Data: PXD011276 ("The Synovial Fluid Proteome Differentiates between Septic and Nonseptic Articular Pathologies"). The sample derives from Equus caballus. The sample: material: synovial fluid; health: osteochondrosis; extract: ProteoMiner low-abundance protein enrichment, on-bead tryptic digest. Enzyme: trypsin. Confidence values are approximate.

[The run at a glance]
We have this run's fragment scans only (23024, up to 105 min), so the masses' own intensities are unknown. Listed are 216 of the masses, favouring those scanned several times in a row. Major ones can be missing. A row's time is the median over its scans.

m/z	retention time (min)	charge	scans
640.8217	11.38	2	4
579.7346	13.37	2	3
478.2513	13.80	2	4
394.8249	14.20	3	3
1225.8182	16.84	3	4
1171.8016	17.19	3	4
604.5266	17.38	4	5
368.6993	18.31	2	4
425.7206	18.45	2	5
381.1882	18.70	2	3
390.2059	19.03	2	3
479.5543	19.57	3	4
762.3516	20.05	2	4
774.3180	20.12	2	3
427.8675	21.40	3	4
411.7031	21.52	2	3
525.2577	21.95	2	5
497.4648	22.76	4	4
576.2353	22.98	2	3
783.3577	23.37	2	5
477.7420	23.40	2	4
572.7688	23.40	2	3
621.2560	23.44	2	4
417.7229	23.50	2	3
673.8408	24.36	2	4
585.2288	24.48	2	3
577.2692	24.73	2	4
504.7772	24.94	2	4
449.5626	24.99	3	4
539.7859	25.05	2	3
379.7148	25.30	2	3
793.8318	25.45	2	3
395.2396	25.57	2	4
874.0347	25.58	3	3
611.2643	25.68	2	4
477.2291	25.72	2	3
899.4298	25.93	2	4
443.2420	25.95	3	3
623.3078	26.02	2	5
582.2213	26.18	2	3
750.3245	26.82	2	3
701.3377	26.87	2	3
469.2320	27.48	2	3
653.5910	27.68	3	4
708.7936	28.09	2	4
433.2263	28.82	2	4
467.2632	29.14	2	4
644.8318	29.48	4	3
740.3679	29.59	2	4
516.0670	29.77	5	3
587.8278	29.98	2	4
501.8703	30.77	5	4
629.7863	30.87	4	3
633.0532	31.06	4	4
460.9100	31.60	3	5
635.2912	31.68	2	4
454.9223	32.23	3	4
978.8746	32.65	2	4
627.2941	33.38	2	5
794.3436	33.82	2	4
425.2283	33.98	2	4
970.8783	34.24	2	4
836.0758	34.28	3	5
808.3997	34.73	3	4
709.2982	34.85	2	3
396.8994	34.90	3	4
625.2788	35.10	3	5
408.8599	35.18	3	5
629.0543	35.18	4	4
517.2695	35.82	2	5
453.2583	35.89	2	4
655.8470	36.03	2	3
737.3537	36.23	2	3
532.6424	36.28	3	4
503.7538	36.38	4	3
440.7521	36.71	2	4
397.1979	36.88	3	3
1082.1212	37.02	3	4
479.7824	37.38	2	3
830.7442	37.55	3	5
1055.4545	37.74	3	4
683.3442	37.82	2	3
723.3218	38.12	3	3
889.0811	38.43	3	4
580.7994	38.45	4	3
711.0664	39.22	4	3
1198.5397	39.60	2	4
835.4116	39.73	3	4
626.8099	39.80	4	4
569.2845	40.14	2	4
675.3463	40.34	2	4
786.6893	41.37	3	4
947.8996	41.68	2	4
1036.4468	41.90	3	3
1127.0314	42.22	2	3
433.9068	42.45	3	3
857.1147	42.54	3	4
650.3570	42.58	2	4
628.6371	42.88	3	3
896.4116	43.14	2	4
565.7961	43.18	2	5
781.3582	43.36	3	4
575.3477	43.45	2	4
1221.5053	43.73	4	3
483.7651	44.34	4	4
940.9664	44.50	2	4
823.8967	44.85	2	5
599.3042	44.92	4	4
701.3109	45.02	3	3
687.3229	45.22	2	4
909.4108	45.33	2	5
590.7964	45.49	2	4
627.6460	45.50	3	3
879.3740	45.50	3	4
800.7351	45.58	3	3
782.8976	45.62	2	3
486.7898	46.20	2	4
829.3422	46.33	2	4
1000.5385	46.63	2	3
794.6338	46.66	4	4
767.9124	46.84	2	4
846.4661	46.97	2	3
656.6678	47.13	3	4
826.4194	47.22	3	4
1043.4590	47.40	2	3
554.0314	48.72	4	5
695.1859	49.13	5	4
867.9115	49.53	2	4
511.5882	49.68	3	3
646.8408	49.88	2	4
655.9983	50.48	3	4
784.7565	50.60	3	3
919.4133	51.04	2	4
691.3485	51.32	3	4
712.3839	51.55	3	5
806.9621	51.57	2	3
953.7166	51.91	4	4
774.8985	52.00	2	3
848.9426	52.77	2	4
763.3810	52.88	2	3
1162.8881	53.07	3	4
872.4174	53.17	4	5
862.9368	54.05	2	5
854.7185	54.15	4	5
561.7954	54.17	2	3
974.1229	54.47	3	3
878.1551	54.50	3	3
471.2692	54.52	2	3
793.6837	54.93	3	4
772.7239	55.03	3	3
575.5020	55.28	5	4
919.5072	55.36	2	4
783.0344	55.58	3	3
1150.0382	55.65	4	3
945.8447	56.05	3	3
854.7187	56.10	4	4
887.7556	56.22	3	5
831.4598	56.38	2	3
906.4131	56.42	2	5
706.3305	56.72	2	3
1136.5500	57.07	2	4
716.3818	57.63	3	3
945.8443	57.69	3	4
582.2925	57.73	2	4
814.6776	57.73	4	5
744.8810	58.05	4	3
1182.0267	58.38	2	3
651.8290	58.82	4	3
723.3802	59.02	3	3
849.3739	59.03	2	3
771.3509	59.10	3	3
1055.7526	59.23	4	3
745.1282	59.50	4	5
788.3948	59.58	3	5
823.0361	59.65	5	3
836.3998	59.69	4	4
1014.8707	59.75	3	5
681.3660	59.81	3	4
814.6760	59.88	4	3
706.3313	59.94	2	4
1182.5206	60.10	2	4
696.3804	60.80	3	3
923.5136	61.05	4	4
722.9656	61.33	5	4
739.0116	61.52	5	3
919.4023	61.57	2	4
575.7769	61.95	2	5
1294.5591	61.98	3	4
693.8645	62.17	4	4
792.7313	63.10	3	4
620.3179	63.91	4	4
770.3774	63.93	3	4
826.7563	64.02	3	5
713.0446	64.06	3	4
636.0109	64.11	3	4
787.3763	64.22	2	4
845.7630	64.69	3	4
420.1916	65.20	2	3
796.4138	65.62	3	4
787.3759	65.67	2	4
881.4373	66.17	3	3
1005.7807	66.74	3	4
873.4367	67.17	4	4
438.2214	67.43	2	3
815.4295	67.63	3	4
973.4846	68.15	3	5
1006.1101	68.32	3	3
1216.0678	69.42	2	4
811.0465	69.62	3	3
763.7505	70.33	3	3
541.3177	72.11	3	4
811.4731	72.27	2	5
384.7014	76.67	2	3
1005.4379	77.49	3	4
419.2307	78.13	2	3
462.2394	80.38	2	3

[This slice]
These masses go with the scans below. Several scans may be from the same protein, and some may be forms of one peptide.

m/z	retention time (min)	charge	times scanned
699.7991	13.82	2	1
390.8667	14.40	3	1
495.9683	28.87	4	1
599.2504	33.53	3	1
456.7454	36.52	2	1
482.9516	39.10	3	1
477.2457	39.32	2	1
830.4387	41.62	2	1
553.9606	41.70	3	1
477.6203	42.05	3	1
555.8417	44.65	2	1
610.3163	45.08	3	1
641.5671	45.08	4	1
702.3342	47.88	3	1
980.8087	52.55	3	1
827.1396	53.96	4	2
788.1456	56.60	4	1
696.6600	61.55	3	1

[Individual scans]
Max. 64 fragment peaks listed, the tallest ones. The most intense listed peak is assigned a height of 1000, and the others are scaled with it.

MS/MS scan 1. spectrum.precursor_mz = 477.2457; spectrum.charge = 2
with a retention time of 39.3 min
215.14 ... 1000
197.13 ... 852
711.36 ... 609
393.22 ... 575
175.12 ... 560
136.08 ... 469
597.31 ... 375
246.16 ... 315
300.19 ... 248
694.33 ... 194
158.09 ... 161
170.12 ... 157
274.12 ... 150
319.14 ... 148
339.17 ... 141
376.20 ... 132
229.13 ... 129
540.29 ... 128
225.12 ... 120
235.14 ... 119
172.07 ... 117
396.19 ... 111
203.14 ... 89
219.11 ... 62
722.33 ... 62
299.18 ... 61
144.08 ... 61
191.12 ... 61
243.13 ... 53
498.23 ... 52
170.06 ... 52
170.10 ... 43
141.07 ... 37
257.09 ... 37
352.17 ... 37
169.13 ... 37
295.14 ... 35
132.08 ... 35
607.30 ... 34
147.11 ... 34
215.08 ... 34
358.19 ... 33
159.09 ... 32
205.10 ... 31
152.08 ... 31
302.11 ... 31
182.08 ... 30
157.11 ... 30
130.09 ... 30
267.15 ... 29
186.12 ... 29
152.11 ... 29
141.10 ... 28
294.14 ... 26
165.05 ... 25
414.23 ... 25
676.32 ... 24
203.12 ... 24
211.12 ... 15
Assignments:
ion	m/z
NG-28 internal	144.08
y1-18	157.11
y1-17	158.09
NG internal	172.07
y1	175.12
FA-28 internal	191.12
GF internal	205.10
a2	215.14
FA internal	219.11
b2-18	225.12
y2-17	229.13
b2	243.13
y2	246.16
FF-28 internal	267.15
FF internal	295.14
NGF internal	319.14
b3-18	339.17
GFF internal	352.17
y3-17	376.20
y3	393.22
b4-18	396.19
y4	540.29
y5	597.31
y6-17	694.33
y6	711.36
Suggested sequence: EINGFFAR
Match confidence: confident, 99%
Source protein: Sulfhydryl oxidase (QSOX1, A0A9L0S1K0)

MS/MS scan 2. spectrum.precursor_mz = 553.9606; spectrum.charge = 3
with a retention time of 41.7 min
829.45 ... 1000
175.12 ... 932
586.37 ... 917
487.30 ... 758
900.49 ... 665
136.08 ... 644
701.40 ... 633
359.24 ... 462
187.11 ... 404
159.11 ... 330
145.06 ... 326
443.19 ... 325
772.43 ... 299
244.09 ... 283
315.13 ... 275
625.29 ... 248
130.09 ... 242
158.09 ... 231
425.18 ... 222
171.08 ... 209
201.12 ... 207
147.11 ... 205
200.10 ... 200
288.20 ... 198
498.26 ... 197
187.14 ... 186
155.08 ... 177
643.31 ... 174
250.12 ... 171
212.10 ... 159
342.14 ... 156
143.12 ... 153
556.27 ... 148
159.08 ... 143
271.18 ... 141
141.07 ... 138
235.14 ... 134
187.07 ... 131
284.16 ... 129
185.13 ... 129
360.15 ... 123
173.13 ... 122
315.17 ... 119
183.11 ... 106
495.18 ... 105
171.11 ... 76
Assignments:
ion	m/z
VA-28 internal	143.12
b2	145.06
y1-17	158.09
AD-28 internal	159.08
SV-28 internal	159.11
VA internal	171.11
LS-28 internal	173.13
y1	175.12
LS-18 internal	183.11
AL internal	185.13
AD internal	187.07
SV internal	187.11
QA internal	200.10
LS internal	201.12
GAD internal	244.09
y2-17	271.18
y2	288.20
AGAD internal	315.13
SVAG internal	315.17
b5-18	342.14
y3	359.24
b5	360.15
b6-18	443.19
y4	487.30
b7-18	556.27
y5	586.37
b8-18	643.31
y6	701.40
y7	772.43
y8	829.45
y9	900.49
Suggested sequence: SGSGATLSVAGADVQALR
Match confidence: confident, 99%
Source protein: Sulfhydryl oxidase (QSOX1, A0A9L0S1K0)

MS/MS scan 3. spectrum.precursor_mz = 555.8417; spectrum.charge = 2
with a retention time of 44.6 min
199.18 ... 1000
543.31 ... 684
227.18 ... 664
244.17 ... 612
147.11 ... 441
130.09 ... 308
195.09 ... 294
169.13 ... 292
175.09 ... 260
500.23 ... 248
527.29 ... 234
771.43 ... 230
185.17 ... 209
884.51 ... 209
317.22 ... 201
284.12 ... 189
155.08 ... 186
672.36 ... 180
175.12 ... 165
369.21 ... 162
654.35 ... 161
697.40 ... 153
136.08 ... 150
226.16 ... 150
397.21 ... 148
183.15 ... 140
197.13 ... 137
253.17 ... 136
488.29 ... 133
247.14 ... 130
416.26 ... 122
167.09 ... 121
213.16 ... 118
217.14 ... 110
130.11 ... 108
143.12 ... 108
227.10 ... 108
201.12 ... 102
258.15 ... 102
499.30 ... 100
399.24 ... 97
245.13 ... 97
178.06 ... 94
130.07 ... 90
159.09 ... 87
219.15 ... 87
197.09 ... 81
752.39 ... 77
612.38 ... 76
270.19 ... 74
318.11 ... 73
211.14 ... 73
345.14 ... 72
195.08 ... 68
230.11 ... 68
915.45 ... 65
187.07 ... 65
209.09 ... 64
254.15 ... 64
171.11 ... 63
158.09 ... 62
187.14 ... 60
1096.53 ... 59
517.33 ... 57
Assignments:
ion	m/z
y1-17	130.09
y1	147.11
a2	199.18
b2	227.18
PEG internal	284.12
y3	317.22
PEGI internal	397.21
y9^2	499.30
y5	543.31
y6-18	654.35
y6	672.36
y7	771.43
y8	884.51
Suggested sequence: LLLVEPEGIK
Match confidence: confident, 99%
Source protein: Alpha-2-macroglobulin (A2M, F6QAD8)

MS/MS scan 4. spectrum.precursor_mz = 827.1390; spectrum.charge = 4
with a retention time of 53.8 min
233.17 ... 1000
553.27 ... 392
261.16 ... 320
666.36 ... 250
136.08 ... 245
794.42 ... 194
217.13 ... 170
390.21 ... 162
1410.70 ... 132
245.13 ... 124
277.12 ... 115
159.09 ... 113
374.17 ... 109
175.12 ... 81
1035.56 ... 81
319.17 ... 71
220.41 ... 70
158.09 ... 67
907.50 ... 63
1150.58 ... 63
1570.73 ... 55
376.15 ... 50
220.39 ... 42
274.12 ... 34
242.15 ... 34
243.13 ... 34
Assignments:
ion	m/z
imm. Y	136.08
y1-17	158.09
y1	175.12
PF-28 internal	217.13
a2	233.17
QL internal	242.15
LE internal	243.13
PF internal	245.13
b2	261.16
FE internal	277.12
y3	319.17
EPF internal	374.17
PYD internal	376.15
y5	553.27
y6	666.36
y7	794.42
y8	907.50
y9	1035.56
y10	1150.58
y12	1410.70
y13	1570.73
Suggested sequence: FLEPFEIDDHQQVHC[Carbamidomethyl]PYDQLQIYASGR
Match confidence: fairly confident, 90%
Source protein: Complement C1r subcomponent (C1R, F6Z5L1)

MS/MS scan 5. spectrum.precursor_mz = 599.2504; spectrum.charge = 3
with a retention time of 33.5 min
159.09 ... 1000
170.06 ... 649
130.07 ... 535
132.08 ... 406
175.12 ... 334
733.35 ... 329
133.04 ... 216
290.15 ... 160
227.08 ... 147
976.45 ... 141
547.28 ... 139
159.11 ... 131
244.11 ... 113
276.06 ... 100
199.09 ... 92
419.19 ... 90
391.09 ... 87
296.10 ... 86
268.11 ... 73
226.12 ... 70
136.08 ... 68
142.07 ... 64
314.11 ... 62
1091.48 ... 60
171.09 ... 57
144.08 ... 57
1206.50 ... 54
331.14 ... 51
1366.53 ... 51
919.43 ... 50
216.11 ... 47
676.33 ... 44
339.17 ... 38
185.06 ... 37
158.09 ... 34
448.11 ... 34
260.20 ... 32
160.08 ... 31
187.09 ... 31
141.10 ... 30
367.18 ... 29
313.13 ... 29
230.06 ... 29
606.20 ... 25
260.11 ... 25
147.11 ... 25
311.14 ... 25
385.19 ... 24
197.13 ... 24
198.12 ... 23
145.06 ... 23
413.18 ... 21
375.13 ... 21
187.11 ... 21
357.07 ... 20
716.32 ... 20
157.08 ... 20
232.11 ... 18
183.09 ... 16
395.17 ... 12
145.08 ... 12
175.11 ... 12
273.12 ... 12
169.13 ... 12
Assignments:
ion	m/z
imm. C(cam)	133.04
GS internal	145.06
y1-17	158.09
imm. W	159.09
SV-28 internal	159.11
y1	175.12
SV internal	187.11
a2	216.11
VC[Carbamidomethyl]-28 internal	232.11
b2	244.11
VC[Carbamidomethyl] internal	260.11
y2-17	273.12
C[Carbamidomethyl]D internal	276.06
y2	290.15
b3-18	313.13
b3	331.14
y6^2	367.18
VC[Carbamidomethyl]D internal	375.13
C[Carbamidomethyl]DD internal	391.09
y3	419.19
C[Carbamidomethyl]DDG internal	448.11
y4	547.28
y5	676.33
y6-17	716.32
y6	733.35
y7	919.43
y8	976.45
y9	1091.48
y10	1206.50
y11	1366.53
Suggested sequence: WGSVC[Carbamidomethyl]DDGWGEKEDR
Match confidence: confident, 99%
Source protein: CD5 molecule like (CD5L, A0A9L0TP99)

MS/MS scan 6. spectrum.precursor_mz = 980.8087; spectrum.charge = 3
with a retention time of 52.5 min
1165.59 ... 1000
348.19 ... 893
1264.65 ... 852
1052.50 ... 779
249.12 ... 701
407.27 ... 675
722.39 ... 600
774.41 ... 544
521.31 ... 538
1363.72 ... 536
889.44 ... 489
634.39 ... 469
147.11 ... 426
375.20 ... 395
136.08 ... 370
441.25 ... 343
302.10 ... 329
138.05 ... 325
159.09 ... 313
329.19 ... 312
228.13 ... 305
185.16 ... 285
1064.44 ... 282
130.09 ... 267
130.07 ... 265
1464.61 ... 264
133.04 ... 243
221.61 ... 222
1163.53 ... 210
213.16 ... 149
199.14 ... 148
Assignments:
ion	m/z
y1-17	130.09
imm. C(cam)	133.04
imm. Y	136.08
y1	147.11
LV-28 internal	185.16
VV internal	199.14
LV internal	213.16
DGE internal	302.10
y6	774.41
y7	889.44
y8	1052.50
b9	1064.44
y9	1165.59
y10	1264.65
y11	1363.72
b13	1464.61
Suggested sequence: KC[Carbamidomethyl]SNC[Carbamidomethyl]LETAVDGELVVLYDVNREEK
Match confidence: fairly confident, 90%
Source protein: Inter-alpha-trypsin inhibitor heavy chain 2 (ITIH2, F7DAF6)

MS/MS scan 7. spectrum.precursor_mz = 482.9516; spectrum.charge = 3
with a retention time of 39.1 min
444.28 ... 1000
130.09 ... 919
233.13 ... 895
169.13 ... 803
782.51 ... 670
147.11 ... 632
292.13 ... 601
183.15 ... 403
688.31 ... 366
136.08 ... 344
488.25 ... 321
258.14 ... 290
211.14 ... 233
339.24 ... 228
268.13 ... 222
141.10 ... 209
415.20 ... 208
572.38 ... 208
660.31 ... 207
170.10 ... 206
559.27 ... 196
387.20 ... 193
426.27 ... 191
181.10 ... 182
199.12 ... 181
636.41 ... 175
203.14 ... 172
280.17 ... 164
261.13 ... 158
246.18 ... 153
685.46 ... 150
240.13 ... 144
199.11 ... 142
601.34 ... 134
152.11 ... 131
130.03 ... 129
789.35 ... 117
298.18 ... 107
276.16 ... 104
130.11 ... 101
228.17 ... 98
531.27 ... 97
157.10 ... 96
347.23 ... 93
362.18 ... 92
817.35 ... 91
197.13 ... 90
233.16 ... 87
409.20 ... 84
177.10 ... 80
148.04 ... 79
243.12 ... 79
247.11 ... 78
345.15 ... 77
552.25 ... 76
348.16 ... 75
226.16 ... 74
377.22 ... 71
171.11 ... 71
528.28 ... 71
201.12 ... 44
Assignments:
ion	m/z
y1-17	130.09
y1	147.11
b2-64	197.13
y2-18	228.17
a2	233.13
ISG-18 internal	240.13
b2-18	243.12
y2	246.18
ISG internal	258.14
b2	261.13
PTV-18 internal	280.17
SGF internal	292.13
PTV internal	298.18
PLK internal	339.24
y3	347.23
b3	348.16
y4-18	426.27
y4	444.28
b5-64	488.25
b5	552.25
y5	572.38
b11^2	601.34
PLKPTV internal	636.41
y6	685.46
y7	782.51
Suggested sequence: M[Oxidation]ISGFIPLKPTVK
Match confidence: confident, 99%
Source protein: Alpha-2-macroglobulin (A2M, F6QAD8)

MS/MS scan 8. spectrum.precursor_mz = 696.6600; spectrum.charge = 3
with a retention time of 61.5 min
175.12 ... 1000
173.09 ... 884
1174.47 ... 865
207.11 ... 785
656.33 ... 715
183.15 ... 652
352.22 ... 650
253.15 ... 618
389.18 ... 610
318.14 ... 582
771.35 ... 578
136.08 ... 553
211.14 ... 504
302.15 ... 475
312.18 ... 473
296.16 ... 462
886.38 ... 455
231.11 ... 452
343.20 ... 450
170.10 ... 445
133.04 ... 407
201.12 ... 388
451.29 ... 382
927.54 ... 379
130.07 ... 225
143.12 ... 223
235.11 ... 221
Assignments:
ion	m/z
imm. C(cam)	133.04
y1	175.12
b3	296.16
y2	312.18
y5	656.33
y6	771.35
y7	886.38
y9	1174.47
Suggested sequence: [Gln->pyro-Glu]-QALLSFTAVC[Carbamidomethyl]QDDGTWHR
Match confidence: fairly confident, 90%
Source protein: Complement C1r subcomponent (C1R, F6Z5L1)

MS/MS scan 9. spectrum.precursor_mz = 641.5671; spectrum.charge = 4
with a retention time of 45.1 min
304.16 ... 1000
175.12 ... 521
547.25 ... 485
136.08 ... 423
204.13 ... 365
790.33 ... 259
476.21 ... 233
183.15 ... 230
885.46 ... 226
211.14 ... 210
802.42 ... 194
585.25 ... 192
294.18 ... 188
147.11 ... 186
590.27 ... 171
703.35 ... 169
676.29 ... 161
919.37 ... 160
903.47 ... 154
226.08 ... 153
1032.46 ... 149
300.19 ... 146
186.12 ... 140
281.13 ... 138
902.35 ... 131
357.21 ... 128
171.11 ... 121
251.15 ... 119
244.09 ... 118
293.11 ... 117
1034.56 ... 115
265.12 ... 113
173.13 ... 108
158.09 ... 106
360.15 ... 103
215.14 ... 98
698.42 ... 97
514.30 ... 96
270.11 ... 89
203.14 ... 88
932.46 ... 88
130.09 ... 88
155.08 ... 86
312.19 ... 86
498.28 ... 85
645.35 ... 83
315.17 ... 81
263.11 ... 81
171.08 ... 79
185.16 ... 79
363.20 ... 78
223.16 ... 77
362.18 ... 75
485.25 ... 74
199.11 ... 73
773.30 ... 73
Assignments:
ion	m/z
y1-17	158.09
TP-28 internal	171.11
a2	173.13
y1	175.12
PL-28 internal	183.15
TP internal	199.11
PL internal	211.14
LT internal	215.14
HI-28 internal	223.16
EN-18 internal	226.08
EN internal	244.09
HI internal	251.15
TPL-18 internal	294.18
y2	304.16
TPL internal	312.19
y4	476.21
y5	547.25
b5	590.27
y6	676.29
b6	703.35
y7-17	773.30
y7	790.33
b7	802.42
b8-18	885.46
y8-17	902.35
b8	903.47
y8	919.37
y9	1032.46
Suggested sequence: SLDHHIVTPLTSMVIENEAGDER
Match confidence: confident, 99%
Source protein: Inter-alpha-trypsin inhibitor heavy chain 2 (ITIH2, F7DAF6)

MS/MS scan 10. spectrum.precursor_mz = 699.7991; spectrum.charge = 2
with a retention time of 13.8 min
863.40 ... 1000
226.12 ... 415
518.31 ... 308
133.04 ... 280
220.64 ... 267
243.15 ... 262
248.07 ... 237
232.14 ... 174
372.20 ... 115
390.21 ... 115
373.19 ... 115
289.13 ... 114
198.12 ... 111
Assignments:
ion	m/z
a1	133.04
y2	232.14
b2	248.07
C[Carbamidomethyl]K internal	289.13
y8	863.40
Suggested sequence: C[Carbamidomethyl]SC[Carbamidomethyl]KPGYQGEGR
Match confidence: fairly confident, 90%
Source protein: Signal peptide, CUB and EGF-like domain-containing protein 2 (SCUBE2, A0A9L0RTH1)

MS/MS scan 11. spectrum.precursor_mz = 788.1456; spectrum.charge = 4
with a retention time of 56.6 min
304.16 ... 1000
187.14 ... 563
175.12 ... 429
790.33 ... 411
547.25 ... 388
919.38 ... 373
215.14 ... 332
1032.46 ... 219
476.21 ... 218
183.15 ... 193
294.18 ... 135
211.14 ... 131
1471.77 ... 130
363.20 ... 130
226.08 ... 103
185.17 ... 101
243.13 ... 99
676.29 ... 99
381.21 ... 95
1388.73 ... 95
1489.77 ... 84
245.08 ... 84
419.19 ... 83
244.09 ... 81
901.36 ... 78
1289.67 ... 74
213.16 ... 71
Compared with scan 9, the neutral mass is about 586.31 Da heavier. Recurring here: scan 9's y1, y2, y4, y5, y6, y7, y8 and y9. Moved by the same mass: that scan's b6 to 1289.67 (b11 here), b7 to 1388.73 (b12 here), b8 to 1489.77 (b13 here).
Assignments:
ion	m/z
y1	175.12
PL-28 internal	183.15
IV-28 internal	185.17
a2	187.14
PL internal	211.14
IV internal	213.16
b2	215.14
EN-18 internal	226.08
IE internal	243.13
EN internal	244.09
DE internal	245.08
y2	304.16
y3	419.19
y4	476.21
y5	547.25
y6	676.29
y7	790.33
y8-18	901.36
y8	919.38
y9	1032.46
b11	1289.67
b12	1388.73
b13-18	1471.77
b13	1489.77
Suggested sequence: TILQMSLDHHIVTPLTSMVIENEAGDER
Match confidence: fairly confident, 90%
Source protein: Inter-alpha-trypsin inhibitor heavy chain 2 (ITIH2, F7DAF6)

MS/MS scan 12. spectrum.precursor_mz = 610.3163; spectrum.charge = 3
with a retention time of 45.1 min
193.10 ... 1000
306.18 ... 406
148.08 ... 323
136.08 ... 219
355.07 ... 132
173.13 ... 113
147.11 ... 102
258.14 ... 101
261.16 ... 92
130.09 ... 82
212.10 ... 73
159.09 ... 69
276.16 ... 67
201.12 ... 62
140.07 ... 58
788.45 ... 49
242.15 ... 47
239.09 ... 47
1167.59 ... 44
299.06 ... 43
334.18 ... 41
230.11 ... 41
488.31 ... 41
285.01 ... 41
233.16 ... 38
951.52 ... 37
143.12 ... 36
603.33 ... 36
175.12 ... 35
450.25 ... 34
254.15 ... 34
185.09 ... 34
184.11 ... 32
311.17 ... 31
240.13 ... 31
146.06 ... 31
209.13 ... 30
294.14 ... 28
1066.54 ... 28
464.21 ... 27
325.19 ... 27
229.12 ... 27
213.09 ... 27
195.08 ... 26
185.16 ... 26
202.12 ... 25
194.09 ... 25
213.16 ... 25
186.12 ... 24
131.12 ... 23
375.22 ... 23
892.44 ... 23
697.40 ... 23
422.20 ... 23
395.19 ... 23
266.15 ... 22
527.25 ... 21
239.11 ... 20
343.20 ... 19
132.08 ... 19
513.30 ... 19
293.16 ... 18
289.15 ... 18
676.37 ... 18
Assignments:
ion	m/z
y1-17	130.09
imm. Y	136.08
y1	147.11
TV-28 internal	173.13
LV-28 internal	185.16
GK internal	186.12
a1	193.10
TV internal	201.12
QT-28 internal	202.12
QT-18 internal	212.10
LV internal	213.16
DL internal	229.12
QT internal	230.11
LQ internal	242.15
y2-18	258.14
y2	276.16
a2	306.18
LQT-18 internal	325.19
b2	334.18
LQT internal	343.20
y3	375.22
DYGK internal	464.21
y4	488.31
y5	603.33
y7	788.45
y8	951.52
y9	1066.54
y10	1167.59
Suggested sequence: [Carbamidomethyl]-YLQTVTDYGKDLVEK
Match confidence: leaning, 75%
Runners-up: none of these, doubtful, 25%
Source protein: Apolipoprotein A-II (APOA2, P83704), if the peptide is right

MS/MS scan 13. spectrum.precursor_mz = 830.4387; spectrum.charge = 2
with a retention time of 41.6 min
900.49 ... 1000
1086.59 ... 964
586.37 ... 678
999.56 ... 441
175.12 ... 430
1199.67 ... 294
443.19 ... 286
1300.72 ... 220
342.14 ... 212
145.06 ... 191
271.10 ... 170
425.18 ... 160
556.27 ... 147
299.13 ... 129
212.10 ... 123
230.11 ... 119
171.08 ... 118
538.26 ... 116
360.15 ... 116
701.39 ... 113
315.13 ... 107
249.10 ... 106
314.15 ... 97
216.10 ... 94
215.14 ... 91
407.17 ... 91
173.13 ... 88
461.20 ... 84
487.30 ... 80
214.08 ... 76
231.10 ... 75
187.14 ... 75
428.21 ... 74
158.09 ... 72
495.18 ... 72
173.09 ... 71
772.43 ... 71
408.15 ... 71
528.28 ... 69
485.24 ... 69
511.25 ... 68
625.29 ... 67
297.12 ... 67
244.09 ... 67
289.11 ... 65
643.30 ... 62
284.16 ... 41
The same neutral mass as scan 2, in a different charge state and at about the same time. Shared peaks include scan 2's b2, b5, y1, y4, y5, y6, y7 and y9.
Assignments:
ion	m/z
b2	145.06
y1-17	158.09
AT internal	173.09
y1	175.12
TL-28 internal	187.14
GAT-18 internal	212.10
b3-18	214.08
TL internal	215.14
SGA internal	216.10
GAT internal	230.11
GAD internal	244.09
b4-18	271.10
b4	289.11
AGAD internal	315.13
b5-18	342.14
b5	360.15
b6-18	443.19
b6	461.20
y4	487.30
b7-18	556.27
y5	586.37
b8-18	643.30
y6	701.39
y7	772.43
y9	900.49
y10	999.56
y11	1086.59
y12	1199.67
y13	1300.72
Suggested sequence: SGSGATLSVAGADVQALR
Match confidence: confident, 99%
Source protein: Sulfhydryl oxidase (QSOX1, A0A9L0S1K0)

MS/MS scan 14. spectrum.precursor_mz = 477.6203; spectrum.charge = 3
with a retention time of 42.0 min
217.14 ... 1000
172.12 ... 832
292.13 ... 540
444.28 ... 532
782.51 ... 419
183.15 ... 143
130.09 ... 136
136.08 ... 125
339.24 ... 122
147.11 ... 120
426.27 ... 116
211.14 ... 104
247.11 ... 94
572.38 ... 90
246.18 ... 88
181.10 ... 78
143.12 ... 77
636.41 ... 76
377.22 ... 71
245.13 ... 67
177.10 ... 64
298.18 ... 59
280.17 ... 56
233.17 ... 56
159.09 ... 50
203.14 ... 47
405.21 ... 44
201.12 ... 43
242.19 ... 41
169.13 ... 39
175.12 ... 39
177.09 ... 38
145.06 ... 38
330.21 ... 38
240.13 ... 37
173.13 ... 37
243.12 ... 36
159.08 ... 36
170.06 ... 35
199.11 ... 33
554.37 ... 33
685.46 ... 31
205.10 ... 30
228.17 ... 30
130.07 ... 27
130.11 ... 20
Relative to scan 7, this peptide measures about 15.99 Da lighter. Shared peaks include that scan's y1, y2, y4, y5, y6 and y7. Shifted by that mass: that scan's b2 to 245.13.
Assignments:
ion	m/z
y1-17	130.09
SG internal	145.06
y1	147.11
IS-28 internal	173.13
GF-28 internal	177.10
PT-18 internal	181.10
IP-28 internal	183.15
PT internal	199.11
IS internal	201.12
GF internal	205.10
IP internal	211.14
a2	217.14
y2-18	228.17
LK internal	242.19
b2	245.13
y2	246.18
PTV-18 internal	280.17
SGF internal	292.13
PTV internal	298.18
PLK internal	339.24
ISGF internal	405.21
y4-18	426.27
y4	444.28
y5-18	554.37
y5	572.38
PLKPTV internal	636.41
y6	685.46
y7	782.51
Suggested sequence: MISGFIPLKPTVK
Match confidence: confident, 99%
Source protein: Alpha-2-macroglobulin (A2M, F6QAD8)

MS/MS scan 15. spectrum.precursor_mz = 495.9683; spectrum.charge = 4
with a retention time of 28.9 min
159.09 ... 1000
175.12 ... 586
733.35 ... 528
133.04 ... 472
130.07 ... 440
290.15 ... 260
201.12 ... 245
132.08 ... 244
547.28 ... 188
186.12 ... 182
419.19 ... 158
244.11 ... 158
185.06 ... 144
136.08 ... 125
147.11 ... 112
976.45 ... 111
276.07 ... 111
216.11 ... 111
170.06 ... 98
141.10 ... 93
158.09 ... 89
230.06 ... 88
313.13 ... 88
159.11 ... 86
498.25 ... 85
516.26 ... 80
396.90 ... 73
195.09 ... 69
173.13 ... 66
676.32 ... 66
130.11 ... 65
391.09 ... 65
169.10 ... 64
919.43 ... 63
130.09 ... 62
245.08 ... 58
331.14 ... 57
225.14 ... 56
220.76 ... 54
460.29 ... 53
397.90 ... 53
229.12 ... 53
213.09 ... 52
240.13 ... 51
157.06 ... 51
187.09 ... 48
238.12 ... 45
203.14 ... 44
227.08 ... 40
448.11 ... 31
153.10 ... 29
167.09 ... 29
Against scan 5, the neutral mass is about 185.11 Da heavier. Shared peaks include scan 5's y1, y2, y3, y4, y5, y6, y7 and y8. Shifted by that mass: scan 5's b3 to 516.26 (b5 here).
Assignments:
ion	m/z
imm. C(cam)	133.04
y1-17	158.09
imm. W	159.09
b2-17	169.10
y1	175.12
b2	186.12
WG-28 internal	216.11
WG internal	244.11
ED internal	245.08
C[Carbamidomethyl]D internal	276.07
y2	290.15
WGS-18 internal	313.13
WGS internal	331.14
C[Carbamidomethyl]DD internal	391.09
y3	419.19
C[Carbamidomethyl]DDG internal	448.11
b5-18	498.25
b5	516.26
y4	547.28
y5	676.32
y6	733.35
y7	919.43
y8	976.45
Suggested sequence: GKWGSVC[Carbamidomethyl]DDGWGEKEDR
Match confidence: confident, 99%
Source protein: CD5 molecule like (CD5L, A0A9L0TP99)

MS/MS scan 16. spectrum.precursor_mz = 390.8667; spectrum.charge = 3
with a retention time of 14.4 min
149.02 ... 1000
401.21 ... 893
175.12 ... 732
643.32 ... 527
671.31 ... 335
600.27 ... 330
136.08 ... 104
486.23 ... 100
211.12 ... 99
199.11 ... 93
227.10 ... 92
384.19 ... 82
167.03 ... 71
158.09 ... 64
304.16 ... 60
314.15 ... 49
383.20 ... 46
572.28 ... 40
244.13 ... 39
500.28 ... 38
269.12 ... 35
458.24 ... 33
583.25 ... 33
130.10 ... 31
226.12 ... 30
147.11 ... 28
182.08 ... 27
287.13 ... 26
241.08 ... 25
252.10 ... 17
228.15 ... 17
Assignments:
ion	m/z
y1-17	158.09
y1	175.12
PE-28 internal	199.11
b2-17	211.12
PE internal	227.10
b2	228.15
y2-17	287.13
y2	304.16
y3-18	383.20
y3-17	384.19
y3	401.21
a4	458.24
b4	486.23
y4	500.28
a5	572.28
b5-17	583.25
b5	600.27
a6	643.32
b6	671.31
Suggested sequence: AREENAVPER
Match confidence: confident, 99%
Source protein: Inter-alpha-trypsin inhibitor heavy chain H3 (ITIH3, F7AE68)

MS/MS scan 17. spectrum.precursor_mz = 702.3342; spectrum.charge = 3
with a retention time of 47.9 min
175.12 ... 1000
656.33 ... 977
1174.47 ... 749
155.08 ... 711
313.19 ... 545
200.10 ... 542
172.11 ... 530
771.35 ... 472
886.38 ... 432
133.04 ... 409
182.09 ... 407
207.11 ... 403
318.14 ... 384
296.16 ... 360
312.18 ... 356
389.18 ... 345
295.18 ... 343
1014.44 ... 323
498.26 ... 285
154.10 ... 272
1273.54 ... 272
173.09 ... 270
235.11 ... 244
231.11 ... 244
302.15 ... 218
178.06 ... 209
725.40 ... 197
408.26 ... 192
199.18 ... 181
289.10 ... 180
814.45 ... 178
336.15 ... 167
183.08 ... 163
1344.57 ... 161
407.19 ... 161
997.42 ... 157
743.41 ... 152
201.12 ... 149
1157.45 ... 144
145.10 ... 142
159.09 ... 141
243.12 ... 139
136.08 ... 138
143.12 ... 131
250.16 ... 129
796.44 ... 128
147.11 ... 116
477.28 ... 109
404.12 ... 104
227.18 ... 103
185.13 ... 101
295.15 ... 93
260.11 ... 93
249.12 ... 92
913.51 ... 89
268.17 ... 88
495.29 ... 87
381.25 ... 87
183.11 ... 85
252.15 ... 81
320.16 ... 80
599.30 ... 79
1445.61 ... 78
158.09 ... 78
Relative to scan 8, this peptide measures about 17.02 Da heavier. The peaks in common include that scan's y1, y2, y5, y6, y7 and y9. Moved by the same mass: scan 8's b3 to 313.19.
Assignments:
ion	m/z
imm. C(cam)	133.04
TA-28 internal	145.10
TA-18 internal	155.08
y1-17	158.09
imm. W	159.09
a2	172.11
TA internal	173.09
y1	175.12
b2-18	182.09
b2-17	183.08
LS-18 internal	183.11
AL internal	185.13
LL-28 internal	199.18
b2	200.10
LS internal	201.12
SF-28 internal	207.11
LL internal	227.18
FT-18 internal	231.11
SF internal	235.11
FT internal	249.12
VC[Carbamidomethyl] internal	260.11
C[Carbamidomethyl]Q internal	289.10
y2-17	295.15
b3-18	295.18
b3-17	296.16
FTA-18 internal	302.15
y2	312.18
b3	313.19
SFT-18 internal	318.14
FTA internal	320.16
SFT internal	336.15
C[Carbamidomethyl]QD internal	404.12
SFTA internal	407.19
b4-18	408.26
b5-18	495.29
y3	498.26
y4	599.30
y5	656.33
b7-18	743.41
y6	771.35
b8-18	814.45
y7	886.38
b9-18	913.51
y8-17	997.42
y8	1014.44
y9-17	1157.45
y9	1174.47
y10	1273.54
y11	1344.57
y12	1445.61
Suggested sequence: QALLSFTAVC[Carbamidomethyl]QDDGTWHR
Match confidence: confident, 99%
Source protein: Complement C1r subcomponent (C1R, F6Z5L1)

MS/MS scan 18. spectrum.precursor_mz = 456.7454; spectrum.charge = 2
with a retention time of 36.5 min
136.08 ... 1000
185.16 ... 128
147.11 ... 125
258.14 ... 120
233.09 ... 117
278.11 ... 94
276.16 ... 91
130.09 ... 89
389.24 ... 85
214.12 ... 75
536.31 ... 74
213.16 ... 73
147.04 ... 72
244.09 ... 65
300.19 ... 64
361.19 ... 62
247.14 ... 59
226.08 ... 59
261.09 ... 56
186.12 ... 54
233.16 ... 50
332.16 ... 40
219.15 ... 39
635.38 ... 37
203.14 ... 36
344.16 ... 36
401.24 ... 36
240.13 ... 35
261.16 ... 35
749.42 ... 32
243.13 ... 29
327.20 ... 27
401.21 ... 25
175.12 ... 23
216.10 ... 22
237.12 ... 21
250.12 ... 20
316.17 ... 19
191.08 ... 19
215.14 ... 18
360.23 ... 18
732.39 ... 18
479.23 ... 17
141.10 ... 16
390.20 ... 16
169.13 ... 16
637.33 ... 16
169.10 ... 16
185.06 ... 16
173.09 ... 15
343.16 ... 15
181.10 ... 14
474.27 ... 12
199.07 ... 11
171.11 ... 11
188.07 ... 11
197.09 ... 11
Assignments:
ion	m/z
y1-17	130.09
imm. Y	136.08
y1	147.11
NV-28 internal	186.12
NV internal	214.12
LE-28 internal	215.14
VF-28 internal	219.15
FL-28 internal	233.16
LE internal	243.13
VF internal	247.14
a2	250.12
y2-18	258.14
b2-17	261.09
FL internal	261.16
y2	276.16
b2	278.11
VFL internal	360.23
NVF internal	361.19
y3	389.24
FLE internal	390.20
NVFL internal	474.27
y4	536.31
y5	635.38
b5	637.33
y6-17	732.39
y6	749.42
Suggested sequence: YNVFLEK
Match confidence: confident, 99%
Source protein: Alpha-2-macroglobulin (A2M, F6QAD8)

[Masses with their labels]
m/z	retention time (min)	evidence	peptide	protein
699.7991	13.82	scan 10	C[Carbamidomethyl]SC[Carbamidomethyl]KPGYQGEGR	SCUBE2
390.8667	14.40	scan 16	AREENAVPER	ITIH3
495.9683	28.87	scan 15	GKWGSVC[Carbamidomethyl]DDGWGEKEDR	CD5L
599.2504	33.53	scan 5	WGSVC[Carbamidomethyl]DDGWGEKEDR	CD5L
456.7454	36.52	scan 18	YNVFLEK	A2M
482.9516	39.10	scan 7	M[Oxidation]ISGFIPLKPTVK	A2M
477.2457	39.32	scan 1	EINGFFAR	QSOX1
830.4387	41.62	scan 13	SGSGATLSVAGADVQALR	QSOX1
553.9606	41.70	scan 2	SGSGATLSVAGADVQALR	QSOX1
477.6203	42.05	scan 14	MISGFIPLKPTVK	A2M
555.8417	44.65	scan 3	LLLVEPEGIK	A2M
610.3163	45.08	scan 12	[Carbamidomethyl]-YLQTVTDYGKDLVEK (uncertain)	APOA2, if the peptide is right
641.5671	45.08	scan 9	SLDHHIVTPLTSMVIENEAGDER	ITIH2
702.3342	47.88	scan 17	QALLSFTAVC[Carbamidomethyl]QDDGTWHR	C1R
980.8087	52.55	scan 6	KC[Carbamidomethyl]SNC[Carbamidomethyl]LETAVDGELVVLYDVNREEK	ITIH2
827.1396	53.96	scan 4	FLEPFEIDDHQQVHC[Carbamidomethyl]PYDQLQIYASGR	C1R
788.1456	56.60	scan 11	TILQMSLDHHIVTPLTSMVIENEAGDER	ITIH2
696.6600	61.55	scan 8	[Gln->pyro-Glu]-QALLSFTAVC[Carbamidomethyl]QDDGTWHR	C1R

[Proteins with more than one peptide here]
- Scans 1, 2 and 13: 2 peptides of Sulfhydryl oxidase (QSOX1, A0A9L0S1K0). These scans cover residues 138-155 and 183-190 of its 761 residues.
- Scans 3, 7, 14 and 18: 3 peptides of Alpha-2-macroglobulin (A2M, F6QAD8). These scans cover residues 897-906, 1325-1331 and 1380-1392 of its 1467 residues.
- Scans 4, 8 and 17: 2 peptides of Complement C1r subcomponent (C1R, F6Z5L1). These scans cover residues 237-263 and 350-367 of its 706 residues.
- Scans 5 and 15: 2 peptides of CD5 molecule like (CD5L, A0A9L0TP99). These scans cover residues 297-313 of its 389 residues.
- Scans 6, 9 and 11: 3 peptides of Inter-alpha-trypsin inhibitor heavy chain 2 (ITIH2, F7DAF6). These scans cover residues 260-284 and 611-638 of its 946 residues.